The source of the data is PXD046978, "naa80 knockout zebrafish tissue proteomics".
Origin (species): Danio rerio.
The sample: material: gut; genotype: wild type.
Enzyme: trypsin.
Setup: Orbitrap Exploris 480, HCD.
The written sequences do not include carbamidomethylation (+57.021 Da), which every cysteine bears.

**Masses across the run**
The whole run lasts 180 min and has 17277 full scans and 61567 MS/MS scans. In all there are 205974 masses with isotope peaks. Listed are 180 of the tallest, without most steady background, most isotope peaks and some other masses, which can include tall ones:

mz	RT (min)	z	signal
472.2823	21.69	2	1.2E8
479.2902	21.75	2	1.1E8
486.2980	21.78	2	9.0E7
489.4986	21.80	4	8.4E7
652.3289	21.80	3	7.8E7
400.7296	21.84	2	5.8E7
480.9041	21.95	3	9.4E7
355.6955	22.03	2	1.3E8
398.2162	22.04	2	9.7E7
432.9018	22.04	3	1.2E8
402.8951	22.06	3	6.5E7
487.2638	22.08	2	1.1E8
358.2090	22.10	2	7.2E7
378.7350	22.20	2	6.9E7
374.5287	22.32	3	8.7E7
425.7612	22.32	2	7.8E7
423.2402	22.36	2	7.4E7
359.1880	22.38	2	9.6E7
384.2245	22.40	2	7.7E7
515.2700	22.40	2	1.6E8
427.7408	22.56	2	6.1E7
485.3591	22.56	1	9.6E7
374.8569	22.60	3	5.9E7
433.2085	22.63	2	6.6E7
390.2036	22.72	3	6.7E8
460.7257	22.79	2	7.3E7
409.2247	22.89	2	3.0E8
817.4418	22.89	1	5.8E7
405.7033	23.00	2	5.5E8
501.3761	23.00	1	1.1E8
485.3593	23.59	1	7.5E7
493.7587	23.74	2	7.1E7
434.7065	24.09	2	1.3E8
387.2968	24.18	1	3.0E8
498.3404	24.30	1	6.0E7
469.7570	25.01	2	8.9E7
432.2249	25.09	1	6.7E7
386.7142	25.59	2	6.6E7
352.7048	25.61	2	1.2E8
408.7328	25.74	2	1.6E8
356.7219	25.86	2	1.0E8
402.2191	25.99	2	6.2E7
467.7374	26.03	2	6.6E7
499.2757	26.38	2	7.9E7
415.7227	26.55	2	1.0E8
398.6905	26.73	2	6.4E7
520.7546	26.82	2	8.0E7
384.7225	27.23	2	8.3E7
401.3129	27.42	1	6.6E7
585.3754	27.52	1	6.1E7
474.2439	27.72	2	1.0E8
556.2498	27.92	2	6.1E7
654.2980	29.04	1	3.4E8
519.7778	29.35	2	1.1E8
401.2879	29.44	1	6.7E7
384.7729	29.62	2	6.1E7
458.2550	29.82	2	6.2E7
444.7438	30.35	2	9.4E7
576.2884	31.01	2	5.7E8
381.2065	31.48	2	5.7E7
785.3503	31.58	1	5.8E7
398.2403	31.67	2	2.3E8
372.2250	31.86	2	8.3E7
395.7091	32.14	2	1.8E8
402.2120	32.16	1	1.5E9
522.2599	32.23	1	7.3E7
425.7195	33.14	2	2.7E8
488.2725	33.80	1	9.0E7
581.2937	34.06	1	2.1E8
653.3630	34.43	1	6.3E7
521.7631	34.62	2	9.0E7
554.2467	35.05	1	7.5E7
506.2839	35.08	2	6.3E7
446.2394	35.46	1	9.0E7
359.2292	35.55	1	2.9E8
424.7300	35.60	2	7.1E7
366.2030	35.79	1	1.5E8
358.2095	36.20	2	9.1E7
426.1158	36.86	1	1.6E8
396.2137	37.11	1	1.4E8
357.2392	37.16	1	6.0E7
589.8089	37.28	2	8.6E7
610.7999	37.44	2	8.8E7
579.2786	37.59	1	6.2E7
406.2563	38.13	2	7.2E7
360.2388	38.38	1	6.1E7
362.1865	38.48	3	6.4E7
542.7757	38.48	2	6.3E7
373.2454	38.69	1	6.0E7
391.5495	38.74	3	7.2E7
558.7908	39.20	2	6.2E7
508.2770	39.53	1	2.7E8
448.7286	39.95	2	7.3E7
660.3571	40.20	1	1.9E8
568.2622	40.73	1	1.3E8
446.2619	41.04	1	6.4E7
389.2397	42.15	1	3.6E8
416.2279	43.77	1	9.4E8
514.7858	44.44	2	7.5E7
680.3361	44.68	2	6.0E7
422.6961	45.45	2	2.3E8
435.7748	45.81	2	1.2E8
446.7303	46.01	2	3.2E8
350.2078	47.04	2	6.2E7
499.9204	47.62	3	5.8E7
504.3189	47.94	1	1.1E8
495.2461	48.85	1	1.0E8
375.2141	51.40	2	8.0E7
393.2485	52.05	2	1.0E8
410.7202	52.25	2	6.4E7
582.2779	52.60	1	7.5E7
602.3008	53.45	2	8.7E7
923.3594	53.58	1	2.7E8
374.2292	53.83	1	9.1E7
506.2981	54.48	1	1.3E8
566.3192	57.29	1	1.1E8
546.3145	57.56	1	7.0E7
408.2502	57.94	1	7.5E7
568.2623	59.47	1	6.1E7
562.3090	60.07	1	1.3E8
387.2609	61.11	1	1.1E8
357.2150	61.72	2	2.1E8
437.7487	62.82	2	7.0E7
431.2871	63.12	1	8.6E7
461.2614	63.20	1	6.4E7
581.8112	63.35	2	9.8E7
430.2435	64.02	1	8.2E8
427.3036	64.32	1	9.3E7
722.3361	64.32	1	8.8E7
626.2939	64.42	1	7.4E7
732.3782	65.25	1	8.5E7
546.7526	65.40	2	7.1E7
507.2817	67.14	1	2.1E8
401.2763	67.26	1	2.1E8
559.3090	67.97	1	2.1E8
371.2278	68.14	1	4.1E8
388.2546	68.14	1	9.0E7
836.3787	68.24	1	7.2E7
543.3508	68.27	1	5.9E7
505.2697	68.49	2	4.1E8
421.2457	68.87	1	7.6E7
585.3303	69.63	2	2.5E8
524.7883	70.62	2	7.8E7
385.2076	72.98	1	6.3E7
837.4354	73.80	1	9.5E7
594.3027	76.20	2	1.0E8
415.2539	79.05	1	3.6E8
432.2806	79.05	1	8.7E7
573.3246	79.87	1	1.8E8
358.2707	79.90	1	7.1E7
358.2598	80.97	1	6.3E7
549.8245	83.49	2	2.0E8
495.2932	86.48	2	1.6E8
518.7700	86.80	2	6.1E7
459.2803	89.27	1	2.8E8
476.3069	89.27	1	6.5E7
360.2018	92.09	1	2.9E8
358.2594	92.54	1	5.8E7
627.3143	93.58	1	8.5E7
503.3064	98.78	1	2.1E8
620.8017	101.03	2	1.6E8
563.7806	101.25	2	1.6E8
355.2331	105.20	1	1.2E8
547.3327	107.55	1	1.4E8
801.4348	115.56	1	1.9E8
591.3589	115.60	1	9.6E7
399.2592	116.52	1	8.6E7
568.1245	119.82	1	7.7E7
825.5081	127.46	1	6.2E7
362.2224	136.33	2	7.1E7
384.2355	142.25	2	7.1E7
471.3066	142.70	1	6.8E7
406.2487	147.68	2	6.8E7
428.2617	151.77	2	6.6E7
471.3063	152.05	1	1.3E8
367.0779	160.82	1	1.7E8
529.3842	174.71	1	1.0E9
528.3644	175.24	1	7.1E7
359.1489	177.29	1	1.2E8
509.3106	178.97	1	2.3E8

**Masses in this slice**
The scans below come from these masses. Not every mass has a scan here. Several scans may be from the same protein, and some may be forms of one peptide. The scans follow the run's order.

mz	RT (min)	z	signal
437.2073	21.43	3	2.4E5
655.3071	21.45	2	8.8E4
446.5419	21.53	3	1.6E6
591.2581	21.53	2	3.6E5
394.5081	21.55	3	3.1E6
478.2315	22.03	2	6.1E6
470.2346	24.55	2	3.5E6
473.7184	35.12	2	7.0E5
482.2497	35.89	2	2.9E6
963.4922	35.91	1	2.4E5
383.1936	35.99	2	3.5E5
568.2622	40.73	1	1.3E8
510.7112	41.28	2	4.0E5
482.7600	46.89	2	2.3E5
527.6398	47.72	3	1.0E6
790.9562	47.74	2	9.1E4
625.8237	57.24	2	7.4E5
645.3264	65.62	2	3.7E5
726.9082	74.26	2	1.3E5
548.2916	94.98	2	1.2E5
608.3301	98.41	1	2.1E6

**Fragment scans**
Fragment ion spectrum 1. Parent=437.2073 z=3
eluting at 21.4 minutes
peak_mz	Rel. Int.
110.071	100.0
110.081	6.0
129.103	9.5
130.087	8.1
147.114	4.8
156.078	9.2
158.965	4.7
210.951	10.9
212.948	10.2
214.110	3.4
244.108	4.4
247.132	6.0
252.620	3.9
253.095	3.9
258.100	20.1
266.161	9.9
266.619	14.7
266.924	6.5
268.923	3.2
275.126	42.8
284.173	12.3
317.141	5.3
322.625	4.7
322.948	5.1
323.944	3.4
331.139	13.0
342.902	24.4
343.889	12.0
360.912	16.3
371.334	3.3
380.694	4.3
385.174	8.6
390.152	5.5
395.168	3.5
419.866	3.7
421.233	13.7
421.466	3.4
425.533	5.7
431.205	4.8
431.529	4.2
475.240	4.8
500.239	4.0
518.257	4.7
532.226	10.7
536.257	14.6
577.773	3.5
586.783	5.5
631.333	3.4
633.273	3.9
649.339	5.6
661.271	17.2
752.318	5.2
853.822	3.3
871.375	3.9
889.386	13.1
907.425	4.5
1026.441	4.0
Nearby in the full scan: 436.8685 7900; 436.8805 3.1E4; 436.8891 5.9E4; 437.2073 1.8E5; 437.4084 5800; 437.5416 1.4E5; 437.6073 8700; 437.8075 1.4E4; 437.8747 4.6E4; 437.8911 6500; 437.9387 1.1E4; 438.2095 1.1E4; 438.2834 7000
Leading candidate: HHQEEIDHHK - secure
Protein: ATPase inhibitor B, mitochondrial (atp5if1b, Q1LYB6)
Peak annotations:
mz,ion
110.071,imm. H
129.103,y1-H2O
130.087,y1-NH3
147.114,y1
247.132,a2
253.095,int(DH)
258.100,b4-NH3++
266.161,y2-H2O
266.619,b4++
275.126,b2
284.173,y2
322.625,b5-NH3++
331.139,b5++
380.694,y6-H2O++
385.174,b3-H2O
390.152,int(DHH)
395.168,int(HQE)
421.233,y3
431.205,precursor-H2O+++
431.529,precursor-NH3+++
500.239,int(QEEI)
518.257,y8++
532.226,b4
536.257,y4
577.773,y9-H2O++
586.783,y9++
631.333,y5-H2O
633.273,a5
649.339,y5
661.271,b5
871.375,b7-H2O
889.386,b7
907.425,y7
1026.441,b8

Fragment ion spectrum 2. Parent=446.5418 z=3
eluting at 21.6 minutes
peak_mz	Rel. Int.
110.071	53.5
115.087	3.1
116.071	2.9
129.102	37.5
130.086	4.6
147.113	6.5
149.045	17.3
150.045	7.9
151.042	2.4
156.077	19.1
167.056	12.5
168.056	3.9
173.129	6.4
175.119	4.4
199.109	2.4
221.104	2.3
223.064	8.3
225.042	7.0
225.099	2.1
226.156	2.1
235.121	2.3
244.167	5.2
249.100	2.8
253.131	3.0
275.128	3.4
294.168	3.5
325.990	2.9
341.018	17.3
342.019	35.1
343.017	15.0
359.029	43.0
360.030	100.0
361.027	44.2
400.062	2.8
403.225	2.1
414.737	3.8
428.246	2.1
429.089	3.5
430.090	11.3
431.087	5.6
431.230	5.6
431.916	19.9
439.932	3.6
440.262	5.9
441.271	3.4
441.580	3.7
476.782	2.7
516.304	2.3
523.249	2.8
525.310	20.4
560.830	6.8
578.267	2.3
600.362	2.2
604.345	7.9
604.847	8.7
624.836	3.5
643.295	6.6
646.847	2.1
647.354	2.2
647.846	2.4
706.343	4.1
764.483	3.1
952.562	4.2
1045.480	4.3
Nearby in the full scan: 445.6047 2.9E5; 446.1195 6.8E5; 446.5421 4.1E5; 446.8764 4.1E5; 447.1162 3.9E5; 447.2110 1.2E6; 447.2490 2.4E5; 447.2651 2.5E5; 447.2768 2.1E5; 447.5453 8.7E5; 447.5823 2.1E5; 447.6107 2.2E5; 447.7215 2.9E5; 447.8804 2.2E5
Leading candidate: no confident match

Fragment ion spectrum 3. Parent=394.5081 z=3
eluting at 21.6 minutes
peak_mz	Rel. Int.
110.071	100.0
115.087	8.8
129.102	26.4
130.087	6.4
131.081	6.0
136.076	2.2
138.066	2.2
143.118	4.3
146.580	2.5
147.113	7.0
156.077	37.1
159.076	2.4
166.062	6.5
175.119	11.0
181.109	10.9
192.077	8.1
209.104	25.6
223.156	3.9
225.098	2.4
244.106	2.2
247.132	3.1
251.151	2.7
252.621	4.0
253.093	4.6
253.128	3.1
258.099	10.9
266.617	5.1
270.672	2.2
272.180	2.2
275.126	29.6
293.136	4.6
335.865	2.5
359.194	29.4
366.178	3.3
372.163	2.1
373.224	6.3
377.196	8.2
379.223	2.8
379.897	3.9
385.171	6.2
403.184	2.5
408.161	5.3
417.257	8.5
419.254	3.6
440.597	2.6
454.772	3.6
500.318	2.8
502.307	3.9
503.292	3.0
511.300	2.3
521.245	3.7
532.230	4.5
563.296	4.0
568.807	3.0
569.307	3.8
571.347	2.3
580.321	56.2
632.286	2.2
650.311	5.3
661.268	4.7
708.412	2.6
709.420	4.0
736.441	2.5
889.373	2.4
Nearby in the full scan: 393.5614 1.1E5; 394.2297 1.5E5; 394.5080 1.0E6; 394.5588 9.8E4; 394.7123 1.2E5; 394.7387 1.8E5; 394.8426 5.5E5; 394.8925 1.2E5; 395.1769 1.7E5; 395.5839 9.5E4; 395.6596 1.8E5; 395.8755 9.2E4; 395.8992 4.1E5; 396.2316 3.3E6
Relative to scan 1, this peptide measures about 128.10 Da lighter. Shared peaks include scan 1's b2, b4, b4++, b5 and b7. Moved by the same mass: that scan's y2 to 156.077 (y1 here), y3 to 293.136 (y2 here), y4 to 408.161 (y3 here), y5 to 521.245 (y4 here).
Leading candidate: HHQEEIDHH - secure
Protein: ATPase inhibitor B, mitochondrial (atp5if1b, Q1LYB6)
Peak annotations:
mz,ion
110.071,imm. H
138.066,b2++
156.077,y1
225.098,int(DH-CO)
247.132,a2
253.093,int(DH)
258.099,b4-NH3++
266.617,b4++
275.126,b2
293.136,y2
366.178,int(IDH)
385.171,b3-H2O
403.184,b3
408.161,y3
521.245,y4
532.230,b4
632.286,y5-H2O
661.268,b5
889.373,b7

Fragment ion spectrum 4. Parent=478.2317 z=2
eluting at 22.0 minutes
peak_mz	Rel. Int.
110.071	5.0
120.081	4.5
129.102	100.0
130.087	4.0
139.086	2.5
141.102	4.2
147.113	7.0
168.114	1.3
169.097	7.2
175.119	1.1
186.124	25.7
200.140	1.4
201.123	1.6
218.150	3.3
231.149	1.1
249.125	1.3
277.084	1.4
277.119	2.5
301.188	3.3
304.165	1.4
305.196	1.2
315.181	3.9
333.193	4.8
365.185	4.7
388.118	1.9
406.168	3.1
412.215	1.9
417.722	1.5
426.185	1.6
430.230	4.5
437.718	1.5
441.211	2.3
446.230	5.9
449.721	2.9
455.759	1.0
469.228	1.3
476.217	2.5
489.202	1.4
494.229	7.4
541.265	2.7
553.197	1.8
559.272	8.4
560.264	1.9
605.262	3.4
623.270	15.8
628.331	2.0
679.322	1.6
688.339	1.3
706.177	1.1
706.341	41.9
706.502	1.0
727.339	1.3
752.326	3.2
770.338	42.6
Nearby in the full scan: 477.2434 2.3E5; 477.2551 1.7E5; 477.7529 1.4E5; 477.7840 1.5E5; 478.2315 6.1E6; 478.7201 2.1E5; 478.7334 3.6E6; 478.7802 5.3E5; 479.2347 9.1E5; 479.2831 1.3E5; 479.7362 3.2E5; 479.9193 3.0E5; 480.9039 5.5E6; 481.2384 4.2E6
Leading candidate: GKFEEM[Oxidation]AK - secure
Protein: High mobility group protein B2 (hmgb2a, A0A8M1N808)
Peak annotations:
mz,ion
120.081,imm. F
129.102,y1-H2O
130.087,y1-NH3
147.113,y1
168.114,b2-H2O
169.097,b2-NH3
186.124,b2
200.140,y2-H2O
201.123,y2-NH3
218.150,y2
249.125,int(FE-CO)
277.084,int(EM[Oxidation])
277.119,int(FE)
301.188,y3-CH4SO
305.196,a3
315.181,b3-H2O
333.193,b3
365.185,y3
417.722,y7-CH4SO++
430.230,y4-CH4SO
441.211,y7-NH3++
446.230,precursor-CH4SO++
449.721,y7++
469.228,precursor-H2O++
476.217,y4-H2O
494.229,y4
553.197,int(FEEM[Oxidation])
559.272,y5-CH4SO
605.262,y5-H2O
623.270,y5
706.341,y6-CH4SO
752.326,y6-H2O
770.338,y6

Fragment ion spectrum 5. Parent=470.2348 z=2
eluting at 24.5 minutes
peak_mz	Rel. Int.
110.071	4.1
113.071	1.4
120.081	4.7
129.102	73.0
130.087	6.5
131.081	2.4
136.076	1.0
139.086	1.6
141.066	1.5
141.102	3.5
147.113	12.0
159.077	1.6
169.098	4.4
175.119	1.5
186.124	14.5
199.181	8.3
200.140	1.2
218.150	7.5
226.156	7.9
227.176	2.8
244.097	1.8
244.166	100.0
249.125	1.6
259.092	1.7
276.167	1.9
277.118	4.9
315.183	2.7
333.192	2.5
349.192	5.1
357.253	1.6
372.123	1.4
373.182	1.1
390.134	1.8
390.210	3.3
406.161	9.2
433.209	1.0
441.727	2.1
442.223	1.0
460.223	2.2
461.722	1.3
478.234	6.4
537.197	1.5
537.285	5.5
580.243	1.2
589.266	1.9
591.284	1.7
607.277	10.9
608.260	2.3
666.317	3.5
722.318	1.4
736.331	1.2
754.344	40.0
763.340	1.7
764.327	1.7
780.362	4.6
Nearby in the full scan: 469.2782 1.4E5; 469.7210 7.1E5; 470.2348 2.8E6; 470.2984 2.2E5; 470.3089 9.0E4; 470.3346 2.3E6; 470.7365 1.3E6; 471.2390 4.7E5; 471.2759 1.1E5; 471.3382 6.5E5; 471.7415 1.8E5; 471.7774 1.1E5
Relative to scan 4, this peptide measures about 15.99 Da lighter. The peaks in common include that scan's b2, b3, y1 and y2. Moved by the same mass, divided by the ion's charge: scan 4's y3 to 349.192, y4 to 478.234, y5 to 607.277, y6 to 754.344, y7++ to 441.727.
Leading candidate: GKFEEMAK - secure
Protein: High mobility group protein B2 (hmgb2a, A0A8M1N808)
Peak annotations:
mz,ion
120.081,imm. F
129.102,y1-H2O
130.087,y1-NH3
147.113,y1
169.098,b2-NH3
186.124,b2
200.140,y2-H2O
218.150,y2
315.183,b3-H2O
333.192,b3
349.192,y3
372.123,int(EEM-H2O)
390.134,int(EEM)
406.161,int(FEE)
433.209,y7-NH3++
441.727,y7++
460.223,y4-H2O
461.722,precursor-NH3++
478.234,y4
589.266,y5-H2O
591.284,b5
607.277,y5
722.318,b6
736.331,y6-H2O
754.344,y6

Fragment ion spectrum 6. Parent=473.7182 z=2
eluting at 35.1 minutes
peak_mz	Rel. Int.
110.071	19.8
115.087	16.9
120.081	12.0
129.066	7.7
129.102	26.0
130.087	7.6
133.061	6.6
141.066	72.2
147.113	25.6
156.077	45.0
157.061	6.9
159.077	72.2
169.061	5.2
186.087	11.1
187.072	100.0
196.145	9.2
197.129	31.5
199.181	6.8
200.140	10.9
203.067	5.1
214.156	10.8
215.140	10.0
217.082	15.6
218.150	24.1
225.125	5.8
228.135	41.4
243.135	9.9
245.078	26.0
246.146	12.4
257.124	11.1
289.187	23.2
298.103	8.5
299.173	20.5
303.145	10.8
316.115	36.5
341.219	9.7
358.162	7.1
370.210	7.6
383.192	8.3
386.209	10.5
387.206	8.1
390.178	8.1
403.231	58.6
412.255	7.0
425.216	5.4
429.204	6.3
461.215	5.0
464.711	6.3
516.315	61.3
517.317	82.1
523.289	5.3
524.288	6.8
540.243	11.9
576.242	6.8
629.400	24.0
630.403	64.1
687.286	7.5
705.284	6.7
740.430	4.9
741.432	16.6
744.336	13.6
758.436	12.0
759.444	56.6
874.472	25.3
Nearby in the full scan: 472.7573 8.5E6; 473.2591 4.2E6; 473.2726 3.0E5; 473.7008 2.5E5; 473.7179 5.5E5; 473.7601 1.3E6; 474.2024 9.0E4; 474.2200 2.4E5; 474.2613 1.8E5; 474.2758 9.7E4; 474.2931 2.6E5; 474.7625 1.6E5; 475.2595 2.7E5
Leading candidate: QIEDASFH - probable
Protein: Saccharopine dehydrogenase-like oxidoreductase (sccpdha.1, Q6DHB9)
Peak annotations:
mz,ion
110.071,imm. H
120.081,imm. F
156.077,y1
214.156,a2
225.125,b2-NH3
303.145,y2
390.178,y3
461.215,y4
464.711,precursor-H2O++
576.242,y5
705.284,y6

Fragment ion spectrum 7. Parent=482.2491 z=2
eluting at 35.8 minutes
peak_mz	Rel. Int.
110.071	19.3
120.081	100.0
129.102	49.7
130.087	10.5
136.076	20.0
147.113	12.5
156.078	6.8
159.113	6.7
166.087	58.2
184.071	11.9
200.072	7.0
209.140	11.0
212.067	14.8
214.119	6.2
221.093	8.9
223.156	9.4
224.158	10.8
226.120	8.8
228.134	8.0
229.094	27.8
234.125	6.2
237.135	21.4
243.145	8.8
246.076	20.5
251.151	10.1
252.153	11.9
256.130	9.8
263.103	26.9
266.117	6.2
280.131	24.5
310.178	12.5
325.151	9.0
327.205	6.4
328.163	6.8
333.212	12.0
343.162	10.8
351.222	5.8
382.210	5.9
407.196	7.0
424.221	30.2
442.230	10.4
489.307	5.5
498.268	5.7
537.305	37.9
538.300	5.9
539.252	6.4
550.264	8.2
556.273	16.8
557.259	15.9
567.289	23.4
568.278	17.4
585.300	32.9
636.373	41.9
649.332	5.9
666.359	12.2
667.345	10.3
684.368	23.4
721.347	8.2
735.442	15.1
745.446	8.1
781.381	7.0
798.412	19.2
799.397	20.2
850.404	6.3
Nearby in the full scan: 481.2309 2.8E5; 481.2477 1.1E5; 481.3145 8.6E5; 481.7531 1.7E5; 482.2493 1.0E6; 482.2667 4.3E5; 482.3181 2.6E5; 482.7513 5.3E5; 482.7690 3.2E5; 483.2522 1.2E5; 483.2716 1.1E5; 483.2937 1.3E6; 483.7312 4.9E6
Leading candidate: KNPGTSVNF - secure
Protein: High mobility group protein B2 (hmgb2a, A0A8M1N808)
Peak annotations:
mz,ion
120.081,imm. F
166.087,y1
226.120,b2-NH3
243.145,b2
256.130,int(PGT)
263.103,y2-NH3
280.131,y2
343.162,int(PGTS)
442.230,int(PGTSV)
498.268,b5
556.273,int(PGTSVN)
567.289,b6-H2O
568.278,b6-NH3
585.300,b6
666.359,b7-H2O
667.345,b7-NH3
684.368,b7
721.347,y7
781.381,b8-NH3
798.412,b8

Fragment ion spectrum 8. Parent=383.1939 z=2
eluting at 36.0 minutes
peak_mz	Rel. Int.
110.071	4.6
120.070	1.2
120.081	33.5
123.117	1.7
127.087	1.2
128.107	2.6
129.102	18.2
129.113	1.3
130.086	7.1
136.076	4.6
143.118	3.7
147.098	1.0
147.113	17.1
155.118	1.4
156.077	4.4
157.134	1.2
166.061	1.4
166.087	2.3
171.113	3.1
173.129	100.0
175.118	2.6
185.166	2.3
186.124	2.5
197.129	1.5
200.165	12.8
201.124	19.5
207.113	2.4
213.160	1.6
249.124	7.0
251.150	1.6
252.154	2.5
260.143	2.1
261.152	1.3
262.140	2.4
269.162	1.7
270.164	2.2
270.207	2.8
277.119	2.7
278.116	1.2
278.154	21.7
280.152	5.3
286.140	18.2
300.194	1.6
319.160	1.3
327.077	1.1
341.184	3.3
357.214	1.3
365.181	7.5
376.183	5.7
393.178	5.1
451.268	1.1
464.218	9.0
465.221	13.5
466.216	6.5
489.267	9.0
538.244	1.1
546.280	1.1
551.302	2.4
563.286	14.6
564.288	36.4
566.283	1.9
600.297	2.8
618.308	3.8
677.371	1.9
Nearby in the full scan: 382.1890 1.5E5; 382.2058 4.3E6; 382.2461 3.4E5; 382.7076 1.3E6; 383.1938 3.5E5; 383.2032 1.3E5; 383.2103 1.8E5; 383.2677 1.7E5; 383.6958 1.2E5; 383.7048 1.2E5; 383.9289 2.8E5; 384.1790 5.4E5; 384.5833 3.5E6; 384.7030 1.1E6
Leading candidate: FELGGDK - probable
Protein: Large ribosomal subunit protein eL42 (rpl36a, P61485)
Peak annotations:
mz,ion
120.081,imm. F
129.102,y1-H2O
130.086,y1-NH3
147.113,y1
249.124,a2
262.140,y2
277.119,b2
319.160,y3
376.183,y4
489.267,y5
600.297,y6-H2O
618.308,y6

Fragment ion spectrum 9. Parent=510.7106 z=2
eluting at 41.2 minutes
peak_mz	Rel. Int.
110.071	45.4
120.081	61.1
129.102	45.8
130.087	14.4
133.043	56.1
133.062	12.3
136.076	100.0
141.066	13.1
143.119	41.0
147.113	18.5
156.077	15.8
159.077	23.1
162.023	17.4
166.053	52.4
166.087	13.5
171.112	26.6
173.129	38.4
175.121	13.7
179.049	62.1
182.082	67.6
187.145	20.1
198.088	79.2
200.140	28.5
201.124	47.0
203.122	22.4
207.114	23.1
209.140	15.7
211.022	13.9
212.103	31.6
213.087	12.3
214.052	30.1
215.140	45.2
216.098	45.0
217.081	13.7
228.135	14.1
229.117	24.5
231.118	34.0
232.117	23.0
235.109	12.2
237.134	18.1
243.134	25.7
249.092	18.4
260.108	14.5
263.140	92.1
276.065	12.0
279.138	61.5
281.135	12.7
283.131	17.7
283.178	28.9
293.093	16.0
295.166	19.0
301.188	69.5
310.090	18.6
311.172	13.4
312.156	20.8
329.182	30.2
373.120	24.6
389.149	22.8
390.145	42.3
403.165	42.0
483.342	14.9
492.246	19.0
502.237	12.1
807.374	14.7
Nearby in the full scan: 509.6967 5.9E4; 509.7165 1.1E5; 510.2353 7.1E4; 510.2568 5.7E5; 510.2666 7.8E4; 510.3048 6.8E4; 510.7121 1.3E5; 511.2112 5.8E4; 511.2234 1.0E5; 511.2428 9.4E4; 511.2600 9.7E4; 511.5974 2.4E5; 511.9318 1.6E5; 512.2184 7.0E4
Leading candidate: LECVEPNC - probable
Protein: Large ribosomal subunit protein eL42 (rpl36a, P61485)
Peak annotations:
mz,ion
133.043,imm. C(cam)
179.049,y1
215.140,a2
243.134,b2
276.065,y2-NH3
293.093,y2
373.120,y3-NH3
390.145,y3
403.165,b3
502.237,b4

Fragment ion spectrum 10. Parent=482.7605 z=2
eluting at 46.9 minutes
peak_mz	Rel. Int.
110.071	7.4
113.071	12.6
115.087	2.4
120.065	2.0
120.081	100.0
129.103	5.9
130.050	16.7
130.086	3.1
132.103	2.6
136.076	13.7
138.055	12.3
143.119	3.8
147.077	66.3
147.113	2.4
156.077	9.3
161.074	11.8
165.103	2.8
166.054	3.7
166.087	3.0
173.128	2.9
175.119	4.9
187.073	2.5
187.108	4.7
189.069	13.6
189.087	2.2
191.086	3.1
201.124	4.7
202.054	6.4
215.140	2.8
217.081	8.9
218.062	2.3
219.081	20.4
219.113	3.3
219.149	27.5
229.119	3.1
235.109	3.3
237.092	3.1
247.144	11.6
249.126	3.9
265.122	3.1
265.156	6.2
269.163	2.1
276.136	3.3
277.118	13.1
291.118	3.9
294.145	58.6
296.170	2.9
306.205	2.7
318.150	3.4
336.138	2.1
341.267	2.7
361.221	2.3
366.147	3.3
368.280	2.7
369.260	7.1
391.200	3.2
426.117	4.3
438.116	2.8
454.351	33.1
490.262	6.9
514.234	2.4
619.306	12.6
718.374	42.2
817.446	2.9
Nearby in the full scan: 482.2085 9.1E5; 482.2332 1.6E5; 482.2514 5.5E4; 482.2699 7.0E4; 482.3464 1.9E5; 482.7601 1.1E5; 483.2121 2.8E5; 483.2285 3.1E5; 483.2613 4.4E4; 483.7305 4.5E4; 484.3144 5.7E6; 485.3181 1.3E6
Leading candidate: FVVEEVSR - secure
Protein: Saccharopine dehydrogenase-like oxidoreductase (sccpdha.1, Q6DHB9)
Peak annotations:
mz,ion
120.081,imm. F
175.119,y1
219.149,a2
247.144,b2
361.221,y3
490.262,y4
619.306,y5
718.374,y6
817.446,y7

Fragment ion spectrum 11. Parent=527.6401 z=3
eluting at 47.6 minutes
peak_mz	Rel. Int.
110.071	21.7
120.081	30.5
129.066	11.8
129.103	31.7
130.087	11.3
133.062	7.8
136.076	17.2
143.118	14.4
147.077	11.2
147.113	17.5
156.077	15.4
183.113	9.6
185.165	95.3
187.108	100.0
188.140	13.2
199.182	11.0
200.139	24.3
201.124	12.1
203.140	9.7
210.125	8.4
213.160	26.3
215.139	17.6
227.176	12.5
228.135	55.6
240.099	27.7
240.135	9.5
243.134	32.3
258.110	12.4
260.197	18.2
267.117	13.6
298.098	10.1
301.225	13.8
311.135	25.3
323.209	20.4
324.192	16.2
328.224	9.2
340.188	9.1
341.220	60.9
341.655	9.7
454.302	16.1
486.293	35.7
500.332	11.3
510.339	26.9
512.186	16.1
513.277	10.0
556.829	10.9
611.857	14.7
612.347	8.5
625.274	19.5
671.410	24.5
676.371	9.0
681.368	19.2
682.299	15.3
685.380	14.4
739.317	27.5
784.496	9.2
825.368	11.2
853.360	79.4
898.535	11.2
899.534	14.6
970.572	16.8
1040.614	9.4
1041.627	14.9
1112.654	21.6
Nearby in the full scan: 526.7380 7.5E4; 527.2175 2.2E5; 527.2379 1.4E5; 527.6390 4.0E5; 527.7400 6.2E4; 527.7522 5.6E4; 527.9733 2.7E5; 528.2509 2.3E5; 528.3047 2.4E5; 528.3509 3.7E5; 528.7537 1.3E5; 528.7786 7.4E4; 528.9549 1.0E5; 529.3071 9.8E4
Leading candidate: VIEQAAANLGKPELK - secure
Protein: Saccharopine dehydrogenase-like oxidoreductase (sccpdha.1, Q6DHB9)
Peak annotations:
mz,ion
129.103,y1-H2O
130.087,y1-NH3
147.113,y1
185.165,a2
213.160,b2
260.197,y2
324.192,b3-H2O
340.188,int(PEL)
486.293,y4
671.410,y6
676.371,y13-NH3++
784.496,y7
898.535,y8
1040.614,y10

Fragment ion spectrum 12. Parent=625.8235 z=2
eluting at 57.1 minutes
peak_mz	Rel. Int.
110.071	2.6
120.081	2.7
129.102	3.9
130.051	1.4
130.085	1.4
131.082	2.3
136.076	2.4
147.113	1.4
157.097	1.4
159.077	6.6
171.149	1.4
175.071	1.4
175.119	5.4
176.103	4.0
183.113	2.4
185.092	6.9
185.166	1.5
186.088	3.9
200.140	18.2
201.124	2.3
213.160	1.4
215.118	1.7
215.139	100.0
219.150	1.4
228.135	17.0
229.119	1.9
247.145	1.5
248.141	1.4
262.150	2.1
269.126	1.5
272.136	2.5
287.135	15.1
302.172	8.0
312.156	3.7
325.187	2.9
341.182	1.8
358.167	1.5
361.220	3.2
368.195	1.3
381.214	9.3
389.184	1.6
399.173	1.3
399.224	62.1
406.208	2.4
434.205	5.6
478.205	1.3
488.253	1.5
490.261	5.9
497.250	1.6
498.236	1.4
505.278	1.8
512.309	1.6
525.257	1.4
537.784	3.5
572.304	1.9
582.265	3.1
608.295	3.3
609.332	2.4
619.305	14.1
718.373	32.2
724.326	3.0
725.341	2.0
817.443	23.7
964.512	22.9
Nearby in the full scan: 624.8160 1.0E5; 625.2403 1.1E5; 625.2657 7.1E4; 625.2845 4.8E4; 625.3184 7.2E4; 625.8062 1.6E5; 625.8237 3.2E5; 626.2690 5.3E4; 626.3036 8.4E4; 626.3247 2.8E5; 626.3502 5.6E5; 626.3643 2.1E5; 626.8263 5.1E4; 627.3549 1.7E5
Relative to scan 10, the neutral mass is about 286.13 Da heavier. Shared peaks include scan 10's y1, y3, y4, y5, y6 and y7.
Leading candidate: TGQFVVEEVSR - secure
Protein: Saccharopine dehydrogenase-like oxidoreductase (sccpdha.1, Q6DHB9)
Peak annotations:
mz,ion
120.081,imm. F
131.082,a2
159.077,b2
175.119,y1
262.150,y2
269.126,b3-H2O
287.135,b3
361.220,y3
406.208,a4
434.205,b4
490.261,y4
537.784,y9-H2O++
619.305,y5
718.373,y6
817.443,y7
964.512,y8

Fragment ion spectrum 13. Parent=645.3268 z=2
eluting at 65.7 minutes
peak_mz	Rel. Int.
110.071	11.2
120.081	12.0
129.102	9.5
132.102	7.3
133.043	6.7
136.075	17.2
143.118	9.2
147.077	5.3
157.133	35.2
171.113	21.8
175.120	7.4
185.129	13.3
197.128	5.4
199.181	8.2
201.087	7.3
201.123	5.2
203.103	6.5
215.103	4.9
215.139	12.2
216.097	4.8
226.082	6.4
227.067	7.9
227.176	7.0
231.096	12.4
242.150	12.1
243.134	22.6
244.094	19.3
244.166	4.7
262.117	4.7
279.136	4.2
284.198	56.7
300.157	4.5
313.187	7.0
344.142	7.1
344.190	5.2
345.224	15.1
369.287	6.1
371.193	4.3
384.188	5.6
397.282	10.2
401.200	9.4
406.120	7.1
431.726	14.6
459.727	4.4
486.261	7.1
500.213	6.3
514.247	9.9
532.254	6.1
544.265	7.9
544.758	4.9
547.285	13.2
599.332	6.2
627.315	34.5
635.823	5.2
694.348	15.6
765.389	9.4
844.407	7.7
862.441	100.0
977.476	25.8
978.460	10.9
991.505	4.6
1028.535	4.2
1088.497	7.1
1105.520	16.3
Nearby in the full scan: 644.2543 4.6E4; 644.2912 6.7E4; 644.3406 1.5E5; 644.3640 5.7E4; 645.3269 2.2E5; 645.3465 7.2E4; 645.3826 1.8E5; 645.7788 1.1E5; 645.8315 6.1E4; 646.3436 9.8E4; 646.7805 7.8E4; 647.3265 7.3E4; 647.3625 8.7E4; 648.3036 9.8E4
Leading candidate: AIQDPAFSDGIR - secure
Protein: E3 ubiquitin-protein ligase HUWE1 isoform X1 (huwe1, A0AC58IK23)
Peak annotations:
mz,ion
120.081,imm. F
157.133,a2
175.120,y1
185.129,b2
313.187,b3
345.224,y3
431.726,y8++
544.265,y10-H2O++
544.758,y10-NH3++
547.285,y5
694.348,y6
765.389,y7
862.441,y8
977.476,y9
1088.497,y10-NH3
1105.520,y10

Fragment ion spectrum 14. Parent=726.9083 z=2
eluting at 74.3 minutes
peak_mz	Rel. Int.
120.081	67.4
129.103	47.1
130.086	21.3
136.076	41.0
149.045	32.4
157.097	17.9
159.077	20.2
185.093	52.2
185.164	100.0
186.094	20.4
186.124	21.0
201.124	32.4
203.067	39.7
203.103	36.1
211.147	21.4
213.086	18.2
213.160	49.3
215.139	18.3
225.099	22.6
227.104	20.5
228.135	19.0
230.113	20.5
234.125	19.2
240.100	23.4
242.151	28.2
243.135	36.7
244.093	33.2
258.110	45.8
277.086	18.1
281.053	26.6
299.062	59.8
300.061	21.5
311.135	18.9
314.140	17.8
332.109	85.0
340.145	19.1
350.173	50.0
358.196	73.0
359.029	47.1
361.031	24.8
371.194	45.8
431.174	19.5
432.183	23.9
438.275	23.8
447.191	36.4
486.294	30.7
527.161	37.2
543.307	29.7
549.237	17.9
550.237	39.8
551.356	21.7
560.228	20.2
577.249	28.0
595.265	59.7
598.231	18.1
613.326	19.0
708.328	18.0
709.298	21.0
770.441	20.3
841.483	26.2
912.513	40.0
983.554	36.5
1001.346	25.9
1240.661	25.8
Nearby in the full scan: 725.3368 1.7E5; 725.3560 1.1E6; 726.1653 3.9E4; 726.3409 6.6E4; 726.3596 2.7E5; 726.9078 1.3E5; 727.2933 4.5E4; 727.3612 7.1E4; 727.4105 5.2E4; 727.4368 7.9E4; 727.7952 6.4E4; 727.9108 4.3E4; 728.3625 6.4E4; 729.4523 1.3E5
Compared with scan 11, the neutral mass is about 128.10 Da lighter. The peaks in common include scan 11's b2. Shifted by that mass: that scan's y4 to 358.196 (y3 here), y6 to 543.307 (y5 here), y8 to 770.441 (y7 here), y10 to 912.513 (y9 here).
Leading candidate: VIEQAAANLGKPEL - secure
Protein: Saccharopine dehydrogenase-like oxidoreductase (sccpdha.1, Q6DHB9)
Peak annotations:
mz,ion
185.164,a2
213.160,b2
243.135,y2-H2O
358.196,y3
371.194,int(IEQ)
486.294,y4
543.307,y5
770.441,y7
841.483,y8
912.513,y9
983.554,y10
1240.661,y12

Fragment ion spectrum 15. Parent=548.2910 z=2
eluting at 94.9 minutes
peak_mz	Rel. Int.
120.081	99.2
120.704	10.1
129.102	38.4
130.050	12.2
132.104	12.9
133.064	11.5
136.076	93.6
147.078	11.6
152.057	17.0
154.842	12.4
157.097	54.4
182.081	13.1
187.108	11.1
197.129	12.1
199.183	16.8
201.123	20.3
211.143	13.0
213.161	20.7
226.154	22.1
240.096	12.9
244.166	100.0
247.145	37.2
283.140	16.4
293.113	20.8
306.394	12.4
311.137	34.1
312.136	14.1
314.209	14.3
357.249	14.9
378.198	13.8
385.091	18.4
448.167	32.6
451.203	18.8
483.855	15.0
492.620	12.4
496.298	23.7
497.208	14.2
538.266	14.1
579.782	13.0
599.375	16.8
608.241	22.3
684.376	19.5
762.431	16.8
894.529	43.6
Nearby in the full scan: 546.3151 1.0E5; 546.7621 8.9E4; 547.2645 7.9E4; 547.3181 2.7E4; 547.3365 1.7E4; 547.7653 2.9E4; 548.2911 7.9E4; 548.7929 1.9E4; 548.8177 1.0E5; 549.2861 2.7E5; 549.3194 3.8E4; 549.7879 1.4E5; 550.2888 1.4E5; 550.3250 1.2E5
Leading candidate: EGFYEIIPK - secure
Protein: E3 ubiquitin-protein ligase HUWE1 isoform X1 (huwe1, A0AC58IK23)
Peak annotations:
mz,ion
120.081,imm. F
129.102,y1-H2O
136.076,imm. Y
226.154,y2-H2O
244.166,y2
357.249,y3
497.208,b4
599.375,y5
608.241,b5-H2O
762.431,y6

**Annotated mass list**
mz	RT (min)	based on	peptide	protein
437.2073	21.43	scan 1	HHQEEIDHHK	atp5if1b
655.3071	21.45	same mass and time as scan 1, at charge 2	HHQEEIDHHK	atp5if1b
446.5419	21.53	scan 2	no label	-
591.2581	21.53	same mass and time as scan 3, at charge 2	HHQEEIDHH	atp5if1b
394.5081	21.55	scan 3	HHQEEIDHH	atp5if1b
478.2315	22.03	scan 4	GKFEEM[Oxidation]AK	hmgb2a
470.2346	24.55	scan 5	GKFEEMAK	hmgb2a
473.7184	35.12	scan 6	QIEDASFH	sccpdha.1
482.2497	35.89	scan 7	KNPGTSVNF	hmgb2a
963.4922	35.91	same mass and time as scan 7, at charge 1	KNPGTSVNF	hmgb2a
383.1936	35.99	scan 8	FELGGDK	rpl36a
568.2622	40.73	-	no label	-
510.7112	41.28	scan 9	LECVEPNC	rpl36a
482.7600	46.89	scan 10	FVVEEVSR	sccpdha.1
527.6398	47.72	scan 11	VIEQAAANLGKPELK	sccpdha.1
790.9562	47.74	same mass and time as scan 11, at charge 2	VIEQAAANLGKPELK	sccpdha.1
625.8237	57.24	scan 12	TGQFVVEEVSR	sccpdha.1
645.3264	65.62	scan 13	AIQDPAFSDGIR	huwe1
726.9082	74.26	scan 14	VIEQAAANLGKPEL	sccpdha.1
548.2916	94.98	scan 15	EGFYEIIPK	huwe1
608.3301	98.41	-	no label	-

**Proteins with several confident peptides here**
- Scans 1 and 3: 2 peptides of ATPase inhibitor B, mitochondrial (atp5if1b, Q1LYB6). These scans cover residues 74-83 of its 107 residues.
- Scans 4, 5 and 7: 2 peptides of High mobility group protein B2 (hmgb2a, A0A8M1N808). These scans cover residues 29-37 and 57-64 of its 213 residues.
- Scans 6, 10, 11, 12 and 14: 5 peptides of Saccharopine dehydrogenase-like oxidoreductase (sccpdha.1, Q6DHB9). These scans cover residues 23-33, 58-72 and 333-340 of its 427 residues.
- Scans 8 and 9: 2 peptides of Large ribosomal subunit protein eL42 (rpl36a, P61485). These scans cover residues 70-77 and 91-97 of its 106 residues.
- Scans 13 and 15: 2 peptides of E3 ubiquitin-protein ligase HUWE1 isoform X1 (huwe1, A0AC58IK23). These scans cover residues 554-565 and 4423-4431 of its 4569 residues.